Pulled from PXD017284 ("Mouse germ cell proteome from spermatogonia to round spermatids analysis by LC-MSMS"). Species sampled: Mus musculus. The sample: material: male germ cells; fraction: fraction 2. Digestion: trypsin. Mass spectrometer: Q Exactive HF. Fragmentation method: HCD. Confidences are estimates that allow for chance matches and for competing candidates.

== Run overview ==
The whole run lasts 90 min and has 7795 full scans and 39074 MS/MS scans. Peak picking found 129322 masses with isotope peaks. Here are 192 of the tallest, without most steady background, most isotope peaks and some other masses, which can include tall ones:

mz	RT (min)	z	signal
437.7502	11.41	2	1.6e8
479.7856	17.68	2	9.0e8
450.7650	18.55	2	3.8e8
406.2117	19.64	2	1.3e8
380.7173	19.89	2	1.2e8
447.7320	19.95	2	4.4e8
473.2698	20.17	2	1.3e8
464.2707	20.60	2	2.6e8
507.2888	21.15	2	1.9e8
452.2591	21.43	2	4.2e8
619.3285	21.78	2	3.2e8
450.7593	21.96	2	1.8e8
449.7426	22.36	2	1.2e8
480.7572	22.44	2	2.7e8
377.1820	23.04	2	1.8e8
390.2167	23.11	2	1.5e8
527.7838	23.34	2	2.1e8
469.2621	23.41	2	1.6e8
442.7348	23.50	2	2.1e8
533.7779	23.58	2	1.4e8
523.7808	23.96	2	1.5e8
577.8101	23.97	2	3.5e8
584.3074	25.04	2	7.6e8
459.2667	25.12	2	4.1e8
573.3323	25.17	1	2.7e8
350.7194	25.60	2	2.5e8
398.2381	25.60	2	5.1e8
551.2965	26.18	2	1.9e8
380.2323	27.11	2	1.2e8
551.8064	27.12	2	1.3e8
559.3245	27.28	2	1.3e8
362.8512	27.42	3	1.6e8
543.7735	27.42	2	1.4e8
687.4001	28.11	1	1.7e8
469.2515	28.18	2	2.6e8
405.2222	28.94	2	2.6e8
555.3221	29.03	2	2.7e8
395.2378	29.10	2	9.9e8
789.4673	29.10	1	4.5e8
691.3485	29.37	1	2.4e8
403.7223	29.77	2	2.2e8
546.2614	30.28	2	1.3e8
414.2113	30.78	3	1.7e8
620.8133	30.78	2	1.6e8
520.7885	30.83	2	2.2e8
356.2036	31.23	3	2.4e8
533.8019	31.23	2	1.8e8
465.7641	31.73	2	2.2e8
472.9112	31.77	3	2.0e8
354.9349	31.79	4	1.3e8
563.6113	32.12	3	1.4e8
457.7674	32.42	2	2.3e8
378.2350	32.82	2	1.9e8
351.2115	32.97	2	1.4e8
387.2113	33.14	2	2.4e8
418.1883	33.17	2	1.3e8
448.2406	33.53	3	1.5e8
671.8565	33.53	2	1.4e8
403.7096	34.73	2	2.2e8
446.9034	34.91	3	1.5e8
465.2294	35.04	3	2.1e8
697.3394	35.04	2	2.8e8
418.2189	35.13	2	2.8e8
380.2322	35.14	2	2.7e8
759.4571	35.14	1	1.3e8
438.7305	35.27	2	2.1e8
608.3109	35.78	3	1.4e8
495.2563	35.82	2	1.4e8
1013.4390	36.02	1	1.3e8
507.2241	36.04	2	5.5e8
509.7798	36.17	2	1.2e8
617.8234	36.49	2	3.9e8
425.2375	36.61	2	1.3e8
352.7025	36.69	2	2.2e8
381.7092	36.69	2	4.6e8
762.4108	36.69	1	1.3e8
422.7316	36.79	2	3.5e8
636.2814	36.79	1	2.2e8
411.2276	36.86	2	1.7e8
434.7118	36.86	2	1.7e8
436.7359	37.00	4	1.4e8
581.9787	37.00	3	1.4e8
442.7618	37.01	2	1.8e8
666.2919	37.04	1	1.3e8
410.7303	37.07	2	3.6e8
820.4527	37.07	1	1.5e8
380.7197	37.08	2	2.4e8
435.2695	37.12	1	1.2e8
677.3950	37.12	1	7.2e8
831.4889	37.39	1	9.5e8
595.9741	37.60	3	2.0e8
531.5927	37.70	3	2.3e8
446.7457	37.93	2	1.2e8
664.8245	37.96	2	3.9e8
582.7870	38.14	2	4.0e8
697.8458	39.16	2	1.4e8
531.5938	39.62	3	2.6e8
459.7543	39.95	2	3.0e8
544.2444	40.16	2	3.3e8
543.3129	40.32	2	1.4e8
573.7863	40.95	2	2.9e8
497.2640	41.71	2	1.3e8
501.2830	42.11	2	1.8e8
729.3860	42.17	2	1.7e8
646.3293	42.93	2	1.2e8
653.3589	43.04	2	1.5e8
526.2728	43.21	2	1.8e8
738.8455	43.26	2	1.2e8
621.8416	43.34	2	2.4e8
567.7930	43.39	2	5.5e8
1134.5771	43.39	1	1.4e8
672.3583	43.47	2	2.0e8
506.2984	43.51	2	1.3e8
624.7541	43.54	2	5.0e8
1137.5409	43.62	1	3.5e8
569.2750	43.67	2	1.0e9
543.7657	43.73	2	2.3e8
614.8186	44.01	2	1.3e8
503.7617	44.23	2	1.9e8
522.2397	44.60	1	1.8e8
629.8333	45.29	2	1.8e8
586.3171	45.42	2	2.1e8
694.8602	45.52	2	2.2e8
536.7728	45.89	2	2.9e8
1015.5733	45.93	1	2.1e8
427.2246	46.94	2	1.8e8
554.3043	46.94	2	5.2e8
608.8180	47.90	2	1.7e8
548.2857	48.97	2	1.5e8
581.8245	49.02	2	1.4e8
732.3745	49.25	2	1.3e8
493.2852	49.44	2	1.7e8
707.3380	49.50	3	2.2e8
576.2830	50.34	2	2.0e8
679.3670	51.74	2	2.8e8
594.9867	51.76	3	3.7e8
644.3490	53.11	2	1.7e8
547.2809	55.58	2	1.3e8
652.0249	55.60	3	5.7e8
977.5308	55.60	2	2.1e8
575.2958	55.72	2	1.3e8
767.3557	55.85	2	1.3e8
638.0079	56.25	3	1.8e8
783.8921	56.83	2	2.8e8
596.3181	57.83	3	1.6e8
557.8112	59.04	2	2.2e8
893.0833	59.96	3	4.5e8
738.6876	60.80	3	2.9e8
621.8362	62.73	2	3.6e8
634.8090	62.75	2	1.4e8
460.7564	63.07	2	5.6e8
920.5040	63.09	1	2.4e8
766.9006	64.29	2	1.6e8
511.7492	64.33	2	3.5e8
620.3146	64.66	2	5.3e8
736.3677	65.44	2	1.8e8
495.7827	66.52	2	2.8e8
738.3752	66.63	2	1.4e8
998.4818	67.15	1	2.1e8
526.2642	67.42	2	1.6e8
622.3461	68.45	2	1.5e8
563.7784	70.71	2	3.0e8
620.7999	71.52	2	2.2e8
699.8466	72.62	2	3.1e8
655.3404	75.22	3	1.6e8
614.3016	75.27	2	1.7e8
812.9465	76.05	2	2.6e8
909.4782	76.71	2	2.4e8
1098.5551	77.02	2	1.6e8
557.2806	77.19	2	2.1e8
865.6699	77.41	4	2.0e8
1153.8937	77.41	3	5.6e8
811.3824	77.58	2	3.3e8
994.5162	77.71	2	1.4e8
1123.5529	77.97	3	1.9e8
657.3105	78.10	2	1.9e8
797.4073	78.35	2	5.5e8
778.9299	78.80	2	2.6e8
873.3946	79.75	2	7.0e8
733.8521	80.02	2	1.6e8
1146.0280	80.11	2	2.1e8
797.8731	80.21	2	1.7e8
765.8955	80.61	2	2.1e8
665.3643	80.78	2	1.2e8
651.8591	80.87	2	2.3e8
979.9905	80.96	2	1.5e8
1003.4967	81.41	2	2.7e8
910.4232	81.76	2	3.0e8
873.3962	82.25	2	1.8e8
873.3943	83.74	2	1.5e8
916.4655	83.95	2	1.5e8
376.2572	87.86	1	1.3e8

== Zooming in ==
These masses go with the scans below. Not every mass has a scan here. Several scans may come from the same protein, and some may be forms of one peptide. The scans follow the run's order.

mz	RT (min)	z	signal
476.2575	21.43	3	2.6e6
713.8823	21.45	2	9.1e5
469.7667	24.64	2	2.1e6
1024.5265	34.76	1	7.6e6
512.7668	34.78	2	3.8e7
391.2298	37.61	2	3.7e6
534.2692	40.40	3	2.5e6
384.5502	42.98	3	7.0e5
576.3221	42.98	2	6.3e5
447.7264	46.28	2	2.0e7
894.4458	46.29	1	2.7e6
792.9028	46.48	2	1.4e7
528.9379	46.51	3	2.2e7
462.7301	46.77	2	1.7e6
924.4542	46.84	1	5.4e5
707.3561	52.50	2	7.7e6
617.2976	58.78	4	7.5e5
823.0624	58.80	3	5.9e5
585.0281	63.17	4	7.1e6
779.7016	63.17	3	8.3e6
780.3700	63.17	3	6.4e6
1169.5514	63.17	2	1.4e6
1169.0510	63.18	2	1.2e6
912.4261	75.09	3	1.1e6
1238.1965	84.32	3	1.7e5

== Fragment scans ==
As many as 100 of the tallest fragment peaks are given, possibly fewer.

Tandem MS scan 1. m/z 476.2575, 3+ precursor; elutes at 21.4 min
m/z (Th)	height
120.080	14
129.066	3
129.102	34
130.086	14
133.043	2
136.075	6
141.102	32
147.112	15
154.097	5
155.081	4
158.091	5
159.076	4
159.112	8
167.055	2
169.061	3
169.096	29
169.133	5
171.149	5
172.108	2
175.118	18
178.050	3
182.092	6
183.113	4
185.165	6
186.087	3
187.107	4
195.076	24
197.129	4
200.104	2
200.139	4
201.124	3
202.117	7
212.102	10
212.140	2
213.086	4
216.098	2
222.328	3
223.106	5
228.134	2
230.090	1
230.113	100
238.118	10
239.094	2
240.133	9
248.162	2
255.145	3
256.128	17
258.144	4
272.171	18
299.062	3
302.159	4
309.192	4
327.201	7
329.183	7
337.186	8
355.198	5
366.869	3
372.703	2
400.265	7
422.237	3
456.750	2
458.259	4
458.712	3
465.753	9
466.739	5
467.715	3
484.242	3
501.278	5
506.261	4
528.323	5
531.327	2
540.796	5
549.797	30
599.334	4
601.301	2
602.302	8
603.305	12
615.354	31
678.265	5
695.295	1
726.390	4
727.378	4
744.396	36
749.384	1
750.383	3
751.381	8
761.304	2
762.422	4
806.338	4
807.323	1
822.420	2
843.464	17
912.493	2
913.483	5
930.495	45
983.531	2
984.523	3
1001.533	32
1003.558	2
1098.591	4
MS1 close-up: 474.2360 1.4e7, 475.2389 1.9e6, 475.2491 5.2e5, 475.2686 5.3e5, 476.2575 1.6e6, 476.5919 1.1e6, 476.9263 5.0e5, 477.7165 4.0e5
Candidate: TQVPASVESQKPR
Estimated confidence: 99%
Other candidates: none
From: BBSome complex member BBS4 (Bbs4, Q8C1Z7)
Explained peaks: y1+ 175.118; y2+ 272.171; y3+ 400.265; y4+ 528.323; y5+ 615.354; y6+ 744.396; y6++ 372.703; y7+ 843.464; y7++ 422.237; y8+ 930.495; y8++ 465.753; y9+ 1001.533; y10+ 1098.591; y10++ 549.797; y10+++ 366.869; y11++ 599.334; b2+ 230.113; b3+ 329.183; y1-NH3+ 158.091; y2-NH3+ 255.145; y6-H2O+ 726.390; y8-H2O+ 912.493; y8-H2O++ 456.750; y9-H2O+ 983.531; y10-H2O++ 540.796; b2-H2O+ 212.102; b2-NH3+ 213.086; a2+ 202.117; int PA-CO 141.102; int AS 159.076; int SV-CO 159.112; int PA 169.096; int VP-CO 169.133; int SV 187.107; int VP 197.129; int QV-CO 200.139; int SQ 216.098; int QV 228.134; int PAS-H2O 238.118; int ASV-H2O 240.133; int PAS 256.128; int ASV 258.144; int VPAS 355.198

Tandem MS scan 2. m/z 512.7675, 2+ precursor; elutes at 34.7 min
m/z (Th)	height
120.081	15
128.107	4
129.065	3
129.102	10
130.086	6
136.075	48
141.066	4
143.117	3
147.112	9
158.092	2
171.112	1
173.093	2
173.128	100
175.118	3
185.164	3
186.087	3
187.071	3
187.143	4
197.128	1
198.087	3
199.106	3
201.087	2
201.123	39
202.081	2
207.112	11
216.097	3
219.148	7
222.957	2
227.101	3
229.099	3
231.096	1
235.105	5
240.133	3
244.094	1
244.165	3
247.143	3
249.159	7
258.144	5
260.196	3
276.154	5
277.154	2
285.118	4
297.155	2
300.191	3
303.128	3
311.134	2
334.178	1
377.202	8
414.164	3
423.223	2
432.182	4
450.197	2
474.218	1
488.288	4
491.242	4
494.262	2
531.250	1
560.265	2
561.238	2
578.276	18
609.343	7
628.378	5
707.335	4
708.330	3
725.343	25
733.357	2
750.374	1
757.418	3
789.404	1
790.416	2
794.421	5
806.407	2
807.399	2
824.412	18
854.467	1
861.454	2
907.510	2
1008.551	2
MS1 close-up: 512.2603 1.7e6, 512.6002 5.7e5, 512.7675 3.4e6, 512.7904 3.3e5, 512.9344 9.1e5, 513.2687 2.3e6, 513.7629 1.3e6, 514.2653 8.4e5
Candidate: SLVFSNTEK
Estimated confidence: 99%
Other candidates: none
From: Gene model 773, (NCBI) (Gm773, Q3TML4)
Explained peaks: y1+ 147.112; y2+ 276.154; y3+ 377.202; y4+ 491.242; y5+ 578.276; y6+ 725.343; y7+ 824.412; b2+ 201.123; b3+ 300.191; y1-H2O+ 129.102; y1-NH3+ 130.086; y2-H2O+ 258.144; y4-NH3+ 474.218; y5-H2O+ 560.265; y6-H2O+ 707.335; y7-H2O+ 806.407; a2+ 173.128; int NT-H2O 198.087; int SN 202.081; int FS-CO 207.112; int NT 216.097; int VF-CO 219.148; int TE 231.096; int FS 235.105; int VF 247.143; int SNT-H2O 285.118; int SNT 303.128; int FSNT 450.197; immonium F 120.081

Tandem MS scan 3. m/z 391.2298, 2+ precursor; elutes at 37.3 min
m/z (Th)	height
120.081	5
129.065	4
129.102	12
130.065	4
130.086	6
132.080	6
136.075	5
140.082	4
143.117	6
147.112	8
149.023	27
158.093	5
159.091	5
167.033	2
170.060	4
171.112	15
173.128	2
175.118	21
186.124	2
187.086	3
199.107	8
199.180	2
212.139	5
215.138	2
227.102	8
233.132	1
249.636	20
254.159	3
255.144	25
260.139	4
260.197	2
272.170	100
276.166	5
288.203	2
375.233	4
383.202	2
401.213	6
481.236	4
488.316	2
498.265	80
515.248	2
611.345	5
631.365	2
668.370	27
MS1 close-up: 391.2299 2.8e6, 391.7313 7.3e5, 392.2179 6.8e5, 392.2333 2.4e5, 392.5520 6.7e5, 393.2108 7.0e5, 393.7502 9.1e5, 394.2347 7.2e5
Candidate: LGLPEPR
Estimated confidence: 99%
Other candidates: none
From: Homeodomain protein EPX (Esx1, Q9Z2U3)
Explained peaks: y1+ 175.118; y2+ 272.170; y3+ 401.213; y4+ 498.265; y4++ 249.636; y5+ 611.345; y6+ 668.370; b2+ 171.112; y1-NH3+ 158.093; y2-H2O+ 254.159; y2-NH3+ 255.144; y3-H2O+ 383.202; y4-NH3+ 481.236; a2+ 143.117; int PE-CO 199.107; int PE 227.102

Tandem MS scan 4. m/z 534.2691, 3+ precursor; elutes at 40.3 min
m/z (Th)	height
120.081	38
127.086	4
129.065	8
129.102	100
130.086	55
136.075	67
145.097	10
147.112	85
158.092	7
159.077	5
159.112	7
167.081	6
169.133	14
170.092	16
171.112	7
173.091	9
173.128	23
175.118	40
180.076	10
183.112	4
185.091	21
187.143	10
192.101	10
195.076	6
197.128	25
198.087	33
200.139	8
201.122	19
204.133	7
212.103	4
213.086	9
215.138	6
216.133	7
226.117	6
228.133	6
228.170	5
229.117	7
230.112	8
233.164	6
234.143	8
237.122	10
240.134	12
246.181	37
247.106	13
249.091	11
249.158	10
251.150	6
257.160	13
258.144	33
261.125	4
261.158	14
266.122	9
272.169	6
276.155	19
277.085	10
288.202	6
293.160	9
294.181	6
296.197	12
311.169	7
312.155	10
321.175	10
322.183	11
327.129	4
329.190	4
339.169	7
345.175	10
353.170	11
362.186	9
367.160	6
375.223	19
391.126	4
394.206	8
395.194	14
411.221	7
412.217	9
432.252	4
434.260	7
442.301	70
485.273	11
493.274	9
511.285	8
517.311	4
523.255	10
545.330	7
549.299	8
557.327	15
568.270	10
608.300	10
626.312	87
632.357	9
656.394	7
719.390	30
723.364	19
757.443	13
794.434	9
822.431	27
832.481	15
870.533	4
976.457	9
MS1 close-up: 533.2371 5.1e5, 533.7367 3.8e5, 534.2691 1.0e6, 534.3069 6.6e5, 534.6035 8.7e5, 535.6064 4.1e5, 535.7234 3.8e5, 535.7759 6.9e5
Candidate: M[Oxidation]ENIGAHLSSAVVEK
Estimated confidence: 99%
Other candidates: none
From: Gene model 773, (NCBI) (Gm773, Q3TML4)
Explained peaks: y1+ 147.112; y2+ 276.155; y3+ 375.223; y5+ 545.330; y6+ 632.357; y7+ 719.390; y8+ 832.481; y9++ 485.273; y11++ 549.299; b2+ 277.085; b3+ 391.126; y1-H2O+ 129.102; y1-NH3+ 130.086; y2-H2O+ 258.144; b2-CH4SO+ 213.086; b3-CH4SO+ 327.129; b6-CH4SO+ 568.270; a2+ 249.091; int GAH 266.122; int SSAV 345.175

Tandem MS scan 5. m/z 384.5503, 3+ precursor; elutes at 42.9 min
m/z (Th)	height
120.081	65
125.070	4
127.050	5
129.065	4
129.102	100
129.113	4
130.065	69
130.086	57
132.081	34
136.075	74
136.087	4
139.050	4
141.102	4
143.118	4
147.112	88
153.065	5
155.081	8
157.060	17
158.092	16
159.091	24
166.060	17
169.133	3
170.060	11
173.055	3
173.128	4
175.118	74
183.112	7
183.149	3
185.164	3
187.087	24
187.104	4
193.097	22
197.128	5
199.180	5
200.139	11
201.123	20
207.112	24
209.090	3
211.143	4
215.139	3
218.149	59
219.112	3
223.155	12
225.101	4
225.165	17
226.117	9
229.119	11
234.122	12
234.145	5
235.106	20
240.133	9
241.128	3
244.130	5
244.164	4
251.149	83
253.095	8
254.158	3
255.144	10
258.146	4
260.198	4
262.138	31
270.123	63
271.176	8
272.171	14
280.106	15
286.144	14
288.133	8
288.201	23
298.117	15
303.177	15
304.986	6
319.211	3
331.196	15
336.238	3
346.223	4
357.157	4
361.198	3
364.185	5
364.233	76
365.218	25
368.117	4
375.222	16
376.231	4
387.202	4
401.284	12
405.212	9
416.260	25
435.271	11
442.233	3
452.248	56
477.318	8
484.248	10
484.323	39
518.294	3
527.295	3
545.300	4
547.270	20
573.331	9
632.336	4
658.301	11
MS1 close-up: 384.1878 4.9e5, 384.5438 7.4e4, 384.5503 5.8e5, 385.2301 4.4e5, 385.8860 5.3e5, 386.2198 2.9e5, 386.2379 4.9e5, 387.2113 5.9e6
Candidate: IHLLQGDLDK
Estimated confidence: 99%
Other candidates: none
From: BBSome complex member BBS4 (Bbs4, Q8C1Z7)
Explained peaks: y1+ 147.112; y2+ 262.138; y3+ 375.222; y5+ 547.270; b2+ 251.149; b3+ 364.233; b4+ 477.318; y1-H2O+ 129.102; y1-NH3+ 130.086; y2-H2O+ 244.130; y6-NH3+ 658.301; b3-H2O+ 346.223; a2+ 223.155; a3+ 336.238

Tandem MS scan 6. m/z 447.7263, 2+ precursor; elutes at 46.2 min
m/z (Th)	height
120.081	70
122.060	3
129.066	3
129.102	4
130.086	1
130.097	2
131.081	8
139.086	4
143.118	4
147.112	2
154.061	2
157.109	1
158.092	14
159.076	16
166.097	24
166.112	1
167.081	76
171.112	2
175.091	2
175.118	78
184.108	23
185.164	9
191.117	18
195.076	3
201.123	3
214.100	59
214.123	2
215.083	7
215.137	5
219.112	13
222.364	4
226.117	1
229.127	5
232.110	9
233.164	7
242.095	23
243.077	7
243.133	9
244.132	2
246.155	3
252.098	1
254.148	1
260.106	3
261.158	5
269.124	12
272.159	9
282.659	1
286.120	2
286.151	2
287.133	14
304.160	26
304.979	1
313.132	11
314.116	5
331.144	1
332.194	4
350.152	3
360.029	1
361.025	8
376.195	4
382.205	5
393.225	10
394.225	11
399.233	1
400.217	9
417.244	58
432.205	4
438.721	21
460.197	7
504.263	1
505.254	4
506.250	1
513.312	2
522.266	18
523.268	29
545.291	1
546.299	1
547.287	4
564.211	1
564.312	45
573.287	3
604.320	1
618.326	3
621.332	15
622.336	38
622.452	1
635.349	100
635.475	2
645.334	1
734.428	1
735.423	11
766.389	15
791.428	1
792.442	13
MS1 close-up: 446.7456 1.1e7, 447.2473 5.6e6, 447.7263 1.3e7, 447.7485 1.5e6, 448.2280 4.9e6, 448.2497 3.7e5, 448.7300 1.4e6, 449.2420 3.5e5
Candidate: QMAFLER
Estimated confidence: 99%
Other candidates: none
From: Gene model 773, (NCBI) (Gm773, Q3TML4)
Explained peaks: y1+ 175.118; y2+ 304.160; y3+ 417.244; y4+ 564.312; y4++ 282.659; y5+ 635.349; y6+ 766.389; b2+ 260.106; b3+ 331.144; y1-H2O+ 157.109; y1-NH3+ 158.092; y2-H2O+ 286.151; y2-NH3+ 287.133; y3-H2O+ 399.233; y3-NH3+ 400.217; y4-H2O+ 546.299; y4-NH3+ 547.287; y5-NH3+ 618.326; b2-H2O+ 242.095; b2-NH3+ 243.077; b3-H2O+ 313.132; b3-NH3+ 314.116; b4-H2O+ 460.197; b5-H2O+ 573.287; a2+ 232.110; prec-H2O++ 438.721; int AF-CO 191.117; int LE-CO 215.137; int AF 219.112; int FL-CO 233.164; int LE 243.133; int FL 261.158; int AFL 332.194; int MAF 350.152; immonium F 120.081
Likely also present: TGLVEFAR [z=2] - b2+ 159.076; y2+ 246.155; b3+ 272.159; y3+ 393.225; y4+ 522.266; y5+ 621.332

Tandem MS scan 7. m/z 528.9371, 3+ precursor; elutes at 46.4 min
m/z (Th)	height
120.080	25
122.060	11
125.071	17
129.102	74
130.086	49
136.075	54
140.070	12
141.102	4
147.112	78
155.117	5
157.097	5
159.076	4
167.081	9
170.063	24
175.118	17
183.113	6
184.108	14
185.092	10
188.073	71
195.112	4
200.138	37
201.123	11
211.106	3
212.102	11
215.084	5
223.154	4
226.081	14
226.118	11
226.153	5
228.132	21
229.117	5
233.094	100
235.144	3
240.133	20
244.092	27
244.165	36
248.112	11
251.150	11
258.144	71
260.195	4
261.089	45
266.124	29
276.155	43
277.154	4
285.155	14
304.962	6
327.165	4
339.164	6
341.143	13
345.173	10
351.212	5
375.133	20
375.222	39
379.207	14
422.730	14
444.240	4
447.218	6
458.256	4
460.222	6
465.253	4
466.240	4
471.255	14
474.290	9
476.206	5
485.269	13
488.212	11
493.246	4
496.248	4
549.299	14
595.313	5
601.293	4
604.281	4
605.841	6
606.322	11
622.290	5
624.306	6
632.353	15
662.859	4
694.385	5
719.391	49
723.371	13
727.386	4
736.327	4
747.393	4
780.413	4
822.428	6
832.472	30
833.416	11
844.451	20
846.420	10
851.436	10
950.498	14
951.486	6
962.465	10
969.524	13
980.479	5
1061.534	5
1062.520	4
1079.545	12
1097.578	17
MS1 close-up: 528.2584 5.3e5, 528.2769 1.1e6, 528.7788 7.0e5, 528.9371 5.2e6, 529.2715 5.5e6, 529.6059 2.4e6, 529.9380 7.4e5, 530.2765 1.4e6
Against scan 4, the neutral mass is about 16.00 Da lighter. Recurring here: that scan's y1+, y2+, y3+, y6+, y7+, y8+, y9++ and y11++. Moved by the same mass: scan 4's b2+ to 261.089, b3+ to 375.133.
Candidate: MENIGAHLSSAVVEK
Estimated confidence: 99%
Other candidates: none
From: Gene model 773, (NCBI) (Gm773, Q3TML4)
Explained peaks: y1+ 147.112; y2+ 276.155; y3+ 375.222; y4+ 474.290; y6+ 632.353; y7+ 719.391; y8+ 832.472; y9+ 969.524; y9++ 485.269; y11++ 549.299; y12++ 605.841; y13++ 662.859; y14++ 727.386; b2+ 261.089; b3+ 375.133; b4+ 488.212; y1-H2O+ 129.102; y1-NH3+ 130.086; y2-H2O+ 258.144; a2+ 233.094; a4+ 460.222; int GAH 266.124; int NIG 285.155; int SSAV 345.173; int IGAH 379.207

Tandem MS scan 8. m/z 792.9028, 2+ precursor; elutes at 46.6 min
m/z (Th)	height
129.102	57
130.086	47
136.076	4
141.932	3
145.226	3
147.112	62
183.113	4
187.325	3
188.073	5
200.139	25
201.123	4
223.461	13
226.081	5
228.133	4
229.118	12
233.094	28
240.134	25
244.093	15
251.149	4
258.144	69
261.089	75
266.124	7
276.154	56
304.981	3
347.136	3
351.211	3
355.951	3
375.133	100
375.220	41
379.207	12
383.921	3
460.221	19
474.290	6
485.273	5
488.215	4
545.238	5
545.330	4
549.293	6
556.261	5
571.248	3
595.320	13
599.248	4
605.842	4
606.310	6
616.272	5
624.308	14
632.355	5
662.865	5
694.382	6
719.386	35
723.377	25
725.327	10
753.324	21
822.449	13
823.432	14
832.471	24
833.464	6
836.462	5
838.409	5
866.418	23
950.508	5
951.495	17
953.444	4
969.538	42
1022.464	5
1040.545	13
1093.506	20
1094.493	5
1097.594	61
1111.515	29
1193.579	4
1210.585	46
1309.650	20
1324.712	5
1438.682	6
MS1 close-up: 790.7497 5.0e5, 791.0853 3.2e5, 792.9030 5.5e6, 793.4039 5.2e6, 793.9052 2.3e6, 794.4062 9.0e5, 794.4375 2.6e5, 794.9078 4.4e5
The same neutral mass as scan 7, at another charge and at about the same time. Recurring here: scan 7's y6+, y7+, y8+, y9+, y9++, y11++, y12++ and y13++.
Candidate: MENIGAHLSSAVVEK
Estimated confidence: 99%
Other candidates: none
From: Gene model 773, (NCBI) (Gm773, Q3TML4)
Explained peaks: y1+ 147.112; y2+ 276.154; y3+ 375.220; y4+ 474.290; y5+ 545.330; y6+ 632.355; y7+ 719.386; y8+ 832.471; y9+ 969.538; y9++ 485.273; y11+ 1097.594; y11++ 549.293; y12++ 605.842; y13+ 1324.712; y13++ 662.865; b2+ 261.089; b3+ 375.133; b4+ 488.215; b5+ 545.238; b6+ 616.272; b7+ 753.324; b8+ 866.418; b9+ 953.444; b11+ 1111.515; b11++ 556.261; b12+ 1210.585; b13+ 1309.650; b14+ 1438.682; y1-H2O+ 129.102; y1-NH3+ 130.086; y2-H2O+ 258.144; b6-NH3+ 599.248; b10-H2O+ 1022.464; b11-H2O+ 1093.506; b11-NH3+ 1094.493; b12-NH3+ 1193.579; a2+ 233.094; a3+ 347.136; a4+ 460.221; int LS-H2O 183.113; int NI-CO 200.139; int LS 201.123; int EN-H2O 226.081; int NI 228.133; int VE 229.118; int EN 244.093; int HL 251.149; int GAH 266.124; int IGAH 379.207

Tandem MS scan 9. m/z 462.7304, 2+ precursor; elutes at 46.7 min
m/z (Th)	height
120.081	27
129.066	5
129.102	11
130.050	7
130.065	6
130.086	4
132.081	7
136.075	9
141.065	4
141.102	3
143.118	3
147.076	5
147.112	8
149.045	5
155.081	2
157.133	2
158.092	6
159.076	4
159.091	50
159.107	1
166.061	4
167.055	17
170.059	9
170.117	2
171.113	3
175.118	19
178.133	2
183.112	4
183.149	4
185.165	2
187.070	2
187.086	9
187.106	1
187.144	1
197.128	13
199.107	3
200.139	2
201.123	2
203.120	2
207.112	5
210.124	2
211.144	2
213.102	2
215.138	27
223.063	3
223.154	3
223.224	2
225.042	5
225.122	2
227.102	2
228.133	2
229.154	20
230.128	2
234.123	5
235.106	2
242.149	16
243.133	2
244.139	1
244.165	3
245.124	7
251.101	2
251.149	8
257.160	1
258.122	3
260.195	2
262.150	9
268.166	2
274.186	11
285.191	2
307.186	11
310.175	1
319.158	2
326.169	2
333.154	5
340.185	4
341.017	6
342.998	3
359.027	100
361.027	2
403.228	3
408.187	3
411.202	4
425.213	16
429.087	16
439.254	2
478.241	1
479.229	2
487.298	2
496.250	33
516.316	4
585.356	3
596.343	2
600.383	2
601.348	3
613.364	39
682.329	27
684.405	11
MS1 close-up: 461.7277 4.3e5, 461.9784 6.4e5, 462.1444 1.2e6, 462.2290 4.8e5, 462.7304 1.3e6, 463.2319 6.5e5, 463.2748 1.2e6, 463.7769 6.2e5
Candidate: ELWAYSR
Estimated confidence: 99%
Other candidates: none
From: Methionine synthase (Mtr, A6H5Y3)
Explained peaks: y1+ 175.118; y2+ 262.150; y3+ 425.213; y4+ 496.250; y5+ 682.329; b2+ 243.133; y1-NH3+ 158.092; y2-H2O+ 244.139; y2-NH3+ 245.124; y3-NH3+ 408.187; y4-H2O+ 478.241; y5-NH3++ 333.154; b2-H2O+ 225.122; b3-H2O+ 411.202; a2+ 215.138; immonium Y 136.075; immonium W 159.091
Likely also present: AGLAPLEVR [z=2] - b2+ 129.066; b3+ 242.149; y2+ 274.186; y3+ 403.228; y4+ 516.316; y5+ 613.364; y6+ 684.405

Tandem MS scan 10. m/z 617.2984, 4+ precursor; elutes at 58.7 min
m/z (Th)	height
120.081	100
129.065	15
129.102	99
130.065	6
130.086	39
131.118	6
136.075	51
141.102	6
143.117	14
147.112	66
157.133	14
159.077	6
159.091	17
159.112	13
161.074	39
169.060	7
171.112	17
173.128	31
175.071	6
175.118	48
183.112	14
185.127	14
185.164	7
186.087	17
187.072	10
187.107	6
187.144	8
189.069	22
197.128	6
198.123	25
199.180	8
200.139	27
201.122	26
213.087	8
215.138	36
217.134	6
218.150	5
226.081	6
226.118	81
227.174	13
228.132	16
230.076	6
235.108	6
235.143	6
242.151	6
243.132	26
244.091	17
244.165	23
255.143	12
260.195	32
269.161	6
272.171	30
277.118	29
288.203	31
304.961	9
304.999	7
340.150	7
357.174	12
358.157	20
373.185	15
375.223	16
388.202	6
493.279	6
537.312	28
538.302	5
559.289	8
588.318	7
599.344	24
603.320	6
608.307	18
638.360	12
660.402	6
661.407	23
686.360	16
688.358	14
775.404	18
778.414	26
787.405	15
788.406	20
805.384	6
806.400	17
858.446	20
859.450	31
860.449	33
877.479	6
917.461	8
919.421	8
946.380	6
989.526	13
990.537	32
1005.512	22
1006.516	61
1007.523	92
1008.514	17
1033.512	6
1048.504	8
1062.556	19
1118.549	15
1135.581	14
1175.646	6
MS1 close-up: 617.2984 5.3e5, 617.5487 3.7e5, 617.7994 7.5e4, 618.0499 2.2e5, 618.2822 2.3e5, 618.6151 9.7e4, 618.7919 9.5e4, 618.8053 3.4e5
Candidate: GMEN[Deamidated]LDKDNSSVLSSIHSEFKK
Estimated confidence: 30%
Other candidates: GMENLDKDN[Deamidated]SSVLSSIHSEFKK - 25%
From: Gene model 773, (NCBI) (Gm773, Q3TML4), if the peptide is right
Explained peaks (first sequence): y1+ 147.112; y5+ 638.360; y6+ 775.404; y6++ 388.202; y9+ 1062.556; y10+ 1175.646; y10++ 588.318; b2+ 189.069; y1-H2O+ 129.102; y1-NH3+ 130.086; y18-H2O++ 1008.514; a2+ 161.074; immonium F 120.081

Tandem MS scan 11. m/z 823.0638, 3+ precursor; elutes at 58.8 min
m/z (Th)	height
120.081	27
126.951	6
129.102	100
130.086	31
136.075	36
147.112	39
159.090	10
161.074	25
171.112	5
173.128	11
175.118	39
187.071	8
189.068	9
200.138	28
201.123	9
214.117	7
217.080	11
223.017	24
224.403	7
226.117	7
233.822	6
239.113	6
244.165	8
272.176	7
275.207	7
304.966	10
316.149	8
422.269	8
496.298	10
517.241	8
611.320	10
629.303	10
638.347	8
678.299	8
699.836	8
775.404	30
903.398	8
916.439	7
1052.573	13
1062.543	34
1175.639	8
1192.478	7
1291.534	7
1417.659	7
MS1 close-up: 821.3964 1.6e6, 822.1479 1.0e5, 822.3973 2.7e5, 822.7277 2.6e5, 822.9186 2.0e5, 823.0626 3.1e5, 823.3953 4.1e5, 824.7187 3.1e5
Candidate: GMENLDKDN[Deamidated]SSVLSSIHSEFKK as its M+1 isotope
Estimated confidence: 50%
Other candidates: GMEN[Deamidated]LDKDNSSVLSSIHSEFKK as its M+1 isotope - 40%
From: Gene model 773, (NCBI) (Gm773, Q3TML4)
Explained peaks (first sequence): y1+ 147.112; y2+ 275.207; y3+ 422.269; y5+ 638.347; y6+ 775.404; y9+ 1062.543; y10+ 1175.639; b2+ 189.068; b8+ 903.398; b11+ 1192.478; b12+ 1291.534; y1-H2O+ 129.102; y1-NH3+ 130.086; a2+ 161.074; immonium F 120.081

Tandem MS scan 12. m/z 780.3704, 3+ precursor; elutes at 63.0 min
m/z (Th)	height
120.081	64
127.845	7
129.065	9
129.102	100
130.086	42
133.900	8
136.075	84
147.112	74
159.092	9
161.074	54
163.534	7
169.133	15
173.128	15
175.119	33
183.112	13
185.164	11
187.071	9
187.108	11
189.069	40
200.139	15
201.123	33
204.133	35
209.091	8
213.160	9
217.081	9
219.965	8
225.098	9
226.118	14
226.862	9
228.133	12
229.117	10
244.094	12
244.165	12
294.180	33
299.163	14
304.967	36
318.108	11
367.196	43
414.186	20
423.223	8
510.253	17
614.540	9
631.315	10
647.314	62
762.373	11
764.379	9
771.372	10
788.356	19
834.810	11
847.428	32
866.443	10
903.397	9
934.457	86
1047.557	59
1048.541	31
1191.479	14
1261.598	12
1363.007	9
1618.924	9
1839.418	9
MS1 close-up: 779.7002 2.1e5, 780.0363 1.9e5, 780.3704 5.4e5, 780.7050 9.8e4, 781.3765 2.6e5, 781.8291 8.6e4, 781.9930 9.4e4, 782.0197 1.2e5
Candidate: GMENLDKDNSSVLSSIHSEFK as its M+2 isotope
Estimated confidence: 99%
Other candidates: none
From: Gene model 773, (NCBI) (Gm773, Q3TML4)
Explained peaks: y1+ 147.112; y2+ 294.180; y3+ 423.223; y4+ 510.253; y5+ 647.314; y7+ 847.428; y8+ 934.457; y9+ 1047.557; b2+ 189.069; b3+ 318.108; b7+ 788.356; b8+ 903.397; b11+ 1191.479; y1-H2O+ 129.102; y1-NH3+ 130.086; a2+ 161.074; int LS-CO 173.128; int LS-H2O 183.112; int VL-CO 185.164; int SV 187.108; int NL-CO 200.139; int LS 201.123; int VL 213.160; int SE 217.081; int HS 225.098; int NL 228.133; int LD 229.117; int EN 244.094; immonium F 120.081

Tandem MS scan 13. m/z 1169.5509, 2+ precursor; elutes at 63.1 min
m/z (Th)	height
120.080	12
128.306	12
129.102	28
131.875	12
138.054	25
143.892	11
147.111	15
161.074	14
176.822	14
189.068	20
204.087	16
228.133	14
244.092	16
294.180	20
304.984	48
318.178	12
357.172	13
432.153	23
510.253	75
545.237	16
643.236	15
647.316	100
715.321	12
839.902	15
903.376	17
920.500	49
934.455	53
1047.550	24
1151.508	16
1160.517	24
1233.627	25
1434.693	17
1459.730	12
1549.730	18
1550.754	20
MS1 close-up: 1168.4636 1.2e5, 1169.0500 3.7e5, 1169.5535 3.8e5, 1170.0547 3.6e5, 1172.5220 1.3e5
Candidate: GMENLDKDNSSVLSSIHSEFK as its M+1 isotope
Estimated confidence: 99%
Other candidates: none
From: Gene model 773, (NCBI) (Gm773, Q3TML4)
Explained peaks: y1+ 147.111; y2+ 294.180; y4+ 510.253; y5+ 647.316; y8+ 934.455; y9+ 1047.550; y11+ 1233.627; y13+ 1434.693; y14+ 1549.730; b2+ 189.068; b4+ 432.153; b5+ 545.237; b8+ 903.376; y1-H2O+ 129.102; b6-NH3+ 643.236; a2+ 161.074; prec-NH3++ 1160.517; int NL 228.133; int EN 244.092; int ENL 357.172; immonium F 120.080

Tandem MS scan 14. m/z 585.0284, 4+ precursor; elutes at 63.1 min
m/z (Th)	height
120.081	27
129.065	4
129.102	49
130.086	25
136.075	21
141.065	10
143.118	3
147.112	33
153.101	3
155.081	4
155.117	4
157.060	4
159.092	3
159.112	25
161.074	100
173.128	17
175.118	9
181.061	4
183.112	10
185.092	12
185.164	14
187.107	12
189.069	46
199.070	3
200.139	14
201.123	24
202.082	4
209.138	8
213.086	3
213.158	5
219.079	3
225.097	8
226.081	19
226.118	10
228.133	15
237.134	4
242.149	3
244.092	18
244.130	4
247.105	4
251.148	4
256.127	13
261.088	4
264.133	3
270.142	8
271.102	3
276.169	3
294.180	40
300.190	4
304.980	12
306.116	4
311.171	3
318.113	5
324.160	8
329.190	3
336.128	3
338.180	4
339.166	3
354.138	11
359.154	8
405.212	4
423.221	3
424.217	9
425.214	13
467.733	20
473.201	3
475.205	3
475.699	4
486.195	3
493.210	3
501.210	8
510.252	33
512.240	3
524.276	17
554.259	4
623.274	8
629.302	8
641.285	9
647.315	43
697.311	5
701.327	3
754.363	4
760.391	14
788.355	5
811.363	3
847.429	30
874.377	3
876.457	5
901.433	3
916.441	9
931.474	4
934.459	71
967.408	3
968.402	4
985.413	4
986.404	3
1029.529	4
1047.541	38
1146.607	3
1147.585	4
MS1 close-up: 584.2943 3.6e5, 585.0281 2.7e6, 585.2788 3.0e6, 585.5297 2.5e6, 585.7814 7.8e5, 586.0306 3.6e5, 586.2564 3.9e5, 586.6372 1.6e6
Candidate: GMENLDKDNSSVLSSIHSEFK
Estimated confidence: 99%
Other candidates: none
From: Gene model 773, (NCBI) (Gm773, Q3TML4)
Explained peaks: y1+ 147.112; y2+ 294.180; y3+ 423.221; y4+ 510.252; y5+ 647.315; y5++ 324.160; y6+ 760.391; y7+ 847.429; y7++ 424.217; y8+ 934.459; y8++ 467.733; y9+ 1047.541; y9++ 524.276; y10+ 1146.607; b2+ 189.069; b3+ 318.113; b7+ 788.355; y1-H2O+ 129.102; y1-NH3+ 130.086; y2-H2O+ 276.169; y3-H2O+ 405.212; y5-H2O+ 629.302; y8-H2O+ 916.441; y9-H2O+ 1029.529; a2+ 161.074; int SV-CO 159.112; int LS-CO 173.128; int LS-H2O 183.112; int VL-CO 185.164; int SV 187.107; int NL-CO 200.139; int LS 201.123; int NS 202.082; int VL 213.158; int HS 225.097; int EN-H2O 226.081; int NL 228.133; int EN 244.092; int DK 244.130; int IH 251.148; int ME 261.088; int SVL 300.190; int HSE-H2O 336.128; int SIH 338.180; int HSE 354.138; int DKD 359.154; int SSIH 425.214; int HSEF 501.210; immonium F 120.081

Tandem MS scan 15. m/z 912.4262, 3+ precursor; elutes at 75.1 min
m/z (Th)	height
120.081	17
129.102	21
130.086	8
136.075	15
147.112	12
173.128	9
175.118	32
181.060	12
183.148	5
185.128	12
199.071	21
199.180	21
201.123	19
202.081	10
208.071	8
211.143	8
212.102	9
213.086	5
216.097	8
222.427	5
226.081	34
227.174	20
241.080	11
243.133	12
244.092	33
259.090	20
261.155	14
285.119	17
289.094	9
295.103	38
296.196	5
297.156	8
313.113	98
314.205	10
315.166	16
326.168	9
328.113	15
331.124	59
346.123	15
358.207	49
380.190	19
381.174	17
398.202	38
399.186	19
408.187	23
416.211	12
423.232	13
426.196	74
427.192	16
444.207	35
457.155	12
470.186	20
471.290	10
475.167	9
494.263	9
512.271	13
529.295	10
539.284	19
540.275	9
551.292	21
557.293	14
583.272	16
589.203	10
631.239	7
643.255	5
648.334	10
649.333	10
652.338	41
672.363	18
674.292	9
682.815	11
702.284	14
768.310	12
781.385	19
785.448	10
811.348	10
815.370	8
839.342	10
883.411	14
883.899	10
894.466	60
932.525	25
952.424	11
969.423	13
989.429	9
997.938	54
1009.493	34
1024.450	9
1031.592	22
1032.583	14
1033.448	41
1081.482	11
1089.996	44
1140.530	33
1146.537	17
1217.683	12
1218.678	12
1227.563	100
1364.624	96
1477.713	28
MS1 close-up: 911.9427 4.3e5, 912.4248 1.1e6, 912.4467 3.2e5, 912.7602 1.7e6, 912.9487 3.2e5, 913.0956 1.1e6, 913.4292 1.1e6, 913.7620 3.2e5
Candidate: ENSLILAGGDC[Carbamidomethyl]QLHSMDLETGAFTR
Estimated confidence: 99%
Other candidates: none
From: THO complex subunit 6 homolog (Thoc6, Q5U4D9)
Explained peaks: y1+ 175.118; y3+ 423.232; y5+ 551.292; y6+ 652.338; y7+ 781.385; y8+ 894.466; y9+ 1009.493; y10+ 1140.530; y11+ 1227.563; y12+ 1364.624; y12++ 682.815; y13+ 1477.713; y17++ 969.423; y18++ 997.938; y19++ 1033.448; y20++ 1089.996; y21++ 1146.537; b2+ 244.092; b3+ 331.124; b4+ 444.207; b5+ 557.293; y18-NH3++ 989.429; y19-H2O++ 1024.450; y20-NH3++ 1081.482; b2-H2O+ 226.081; b3-H2O+ 313.113; b4-H2O+ 426.196; b5-H2O+ 539.284; a2+ 216.097; a4+ 416.211; a5+ 529.295; int SL-CO 173.128; int LA 185.128; int LI-CO 199.180; int SL 201.123; int NS 202.081; int LI 227.174; int LE 243.133; int C[Carbamidomethyl]Q 289.094; int SLI-H2O 296.196; int NSL-H2O 297.156; int SLI 314.205; int NSL 315.166; immonium F 120.081

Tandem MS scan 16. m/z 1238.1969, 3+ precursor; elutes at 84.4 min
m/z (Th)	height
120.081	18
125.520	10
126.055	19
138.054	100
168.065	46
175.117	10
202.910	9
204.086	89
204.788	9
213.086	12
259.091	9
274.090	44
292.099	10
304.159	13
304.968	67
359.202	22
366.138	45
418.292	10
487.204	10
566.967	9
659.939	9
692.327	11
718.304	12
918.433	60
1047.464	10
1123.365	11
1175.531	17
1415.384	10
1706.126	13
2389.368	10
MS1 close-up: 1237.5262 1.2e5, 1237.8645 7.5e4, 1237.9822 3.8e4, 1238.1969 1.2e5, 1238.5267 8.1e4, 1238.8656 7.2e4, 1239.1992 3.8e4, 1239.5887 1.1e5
Candidate: EEEVEMENSLFNSMFLEEANYQEPEGFEPSR as its M+2 isotope
Estimated confidence: 85%
Other candidates: none
From: Homeodomain protein EPX (Esx1, Q9Z2U3)
Explained peaks: y1+ 175.117; y3+ 359.202; y6+ 692.327; y8+ 918.433; y9+ 1047.464; y10+ 1175.531; b2+ 259.091; b4+ 487.204; y12-NH3++ 718.304; immonium F 120.081

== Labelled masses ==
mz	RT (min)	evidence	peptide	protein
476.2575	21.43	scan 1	TQVPASVESQKPR	Bbs4
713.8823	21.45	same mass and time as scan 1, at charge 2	TQVPASVESQKPR	Bbs4
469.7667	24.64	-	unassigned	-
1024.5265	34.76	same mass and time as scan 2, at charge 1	SLVFSNTEK	Gm773
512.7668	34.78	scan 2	SLVFSNTEK	Gm773
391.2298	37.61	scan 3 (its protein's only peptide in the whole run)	LGLPEPR	Esx1 (rests on one peptide)
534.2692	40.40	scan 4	M[Oxidation]ENIGAHLSSAVVEK	Gm773
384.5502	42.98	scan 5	IHLLQGDLDK	Bbs4
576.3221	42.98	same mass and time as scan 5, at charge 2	IHLLQGDLDK	Bbs4
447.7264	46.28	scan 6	QMAFLER	Gm773
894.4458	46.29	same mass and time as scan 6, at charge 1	QMAFLER	Gm773
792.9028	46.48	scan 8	MENIGAHLSSAVVEK	Gm773
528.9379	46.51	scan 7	MENIGAHLSSAVVEK	Gm773
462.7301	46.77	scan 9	ELWAYSR	Mtr
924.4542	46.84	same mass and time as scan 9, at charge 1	ELWAYSR	Mtr
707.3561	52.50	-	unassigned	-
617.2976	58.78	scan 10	GMEN[Deamidated]LDKDNSSVLSSIHSEFKK (only a guess)	Gm773, if the peptide is right
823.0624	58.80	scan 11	GMENLDKDN[Deamidated]SSVLSSIHSEFKK as its M+1 isotope (uncertain)	Gm773
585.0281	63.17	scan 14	GMENLDKDNSSVLSSIHSEFK	Gm773
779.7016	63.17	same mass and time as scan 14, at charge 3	GMENLDKDNSSVLSSIHSEFK	Gm773
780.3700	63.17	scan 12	GMENLDKDNSSVLSSIHSEFK as its M+2 isotope	Gm773
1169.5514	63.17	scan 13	GMENLDKDNSSVLSSIHSEFK as its M+1 isotope	Gm773
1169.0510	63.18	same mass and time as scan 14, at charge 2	GMENLDKDNSSVLSSIHSEFK	Gm773
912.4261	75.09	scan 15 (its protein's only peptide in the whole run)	ENSLILAGGDC[Carbamidomethyl]QLHSMDLETGAFTR	Thoc6 (rests on one peptide)
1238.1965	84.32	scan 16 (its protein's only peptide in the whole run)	EEEVEMENSLFNSMFLEEANYQEPEGFEPSR as its M+2 isotope	Esx1 (rests on one peptide)

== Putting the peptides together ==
- Scans 1 and 5: 2 peptides of BBSome complex member BBS4 (Bbs4, Q8C1Z7). These scans cover residues 10-22 and 177-186 of its 520 residues.
- Scans 2, 4, 6, 7, 8, 11, 12, 13 and 14: 5 peptides of Gene model 773, (NCBI) (Gm773, Q3TML4). These scans cover residues 34-42, 62-76 and 173-201 of its 206 residues. Scan 10 may belong here too.
- Scans 3 and 16: 2 peptides of Homeodomain protein EPX (Esx1, Q9Z2U3). These scans cover residues 69-99 and 228-234 of its 387 residues.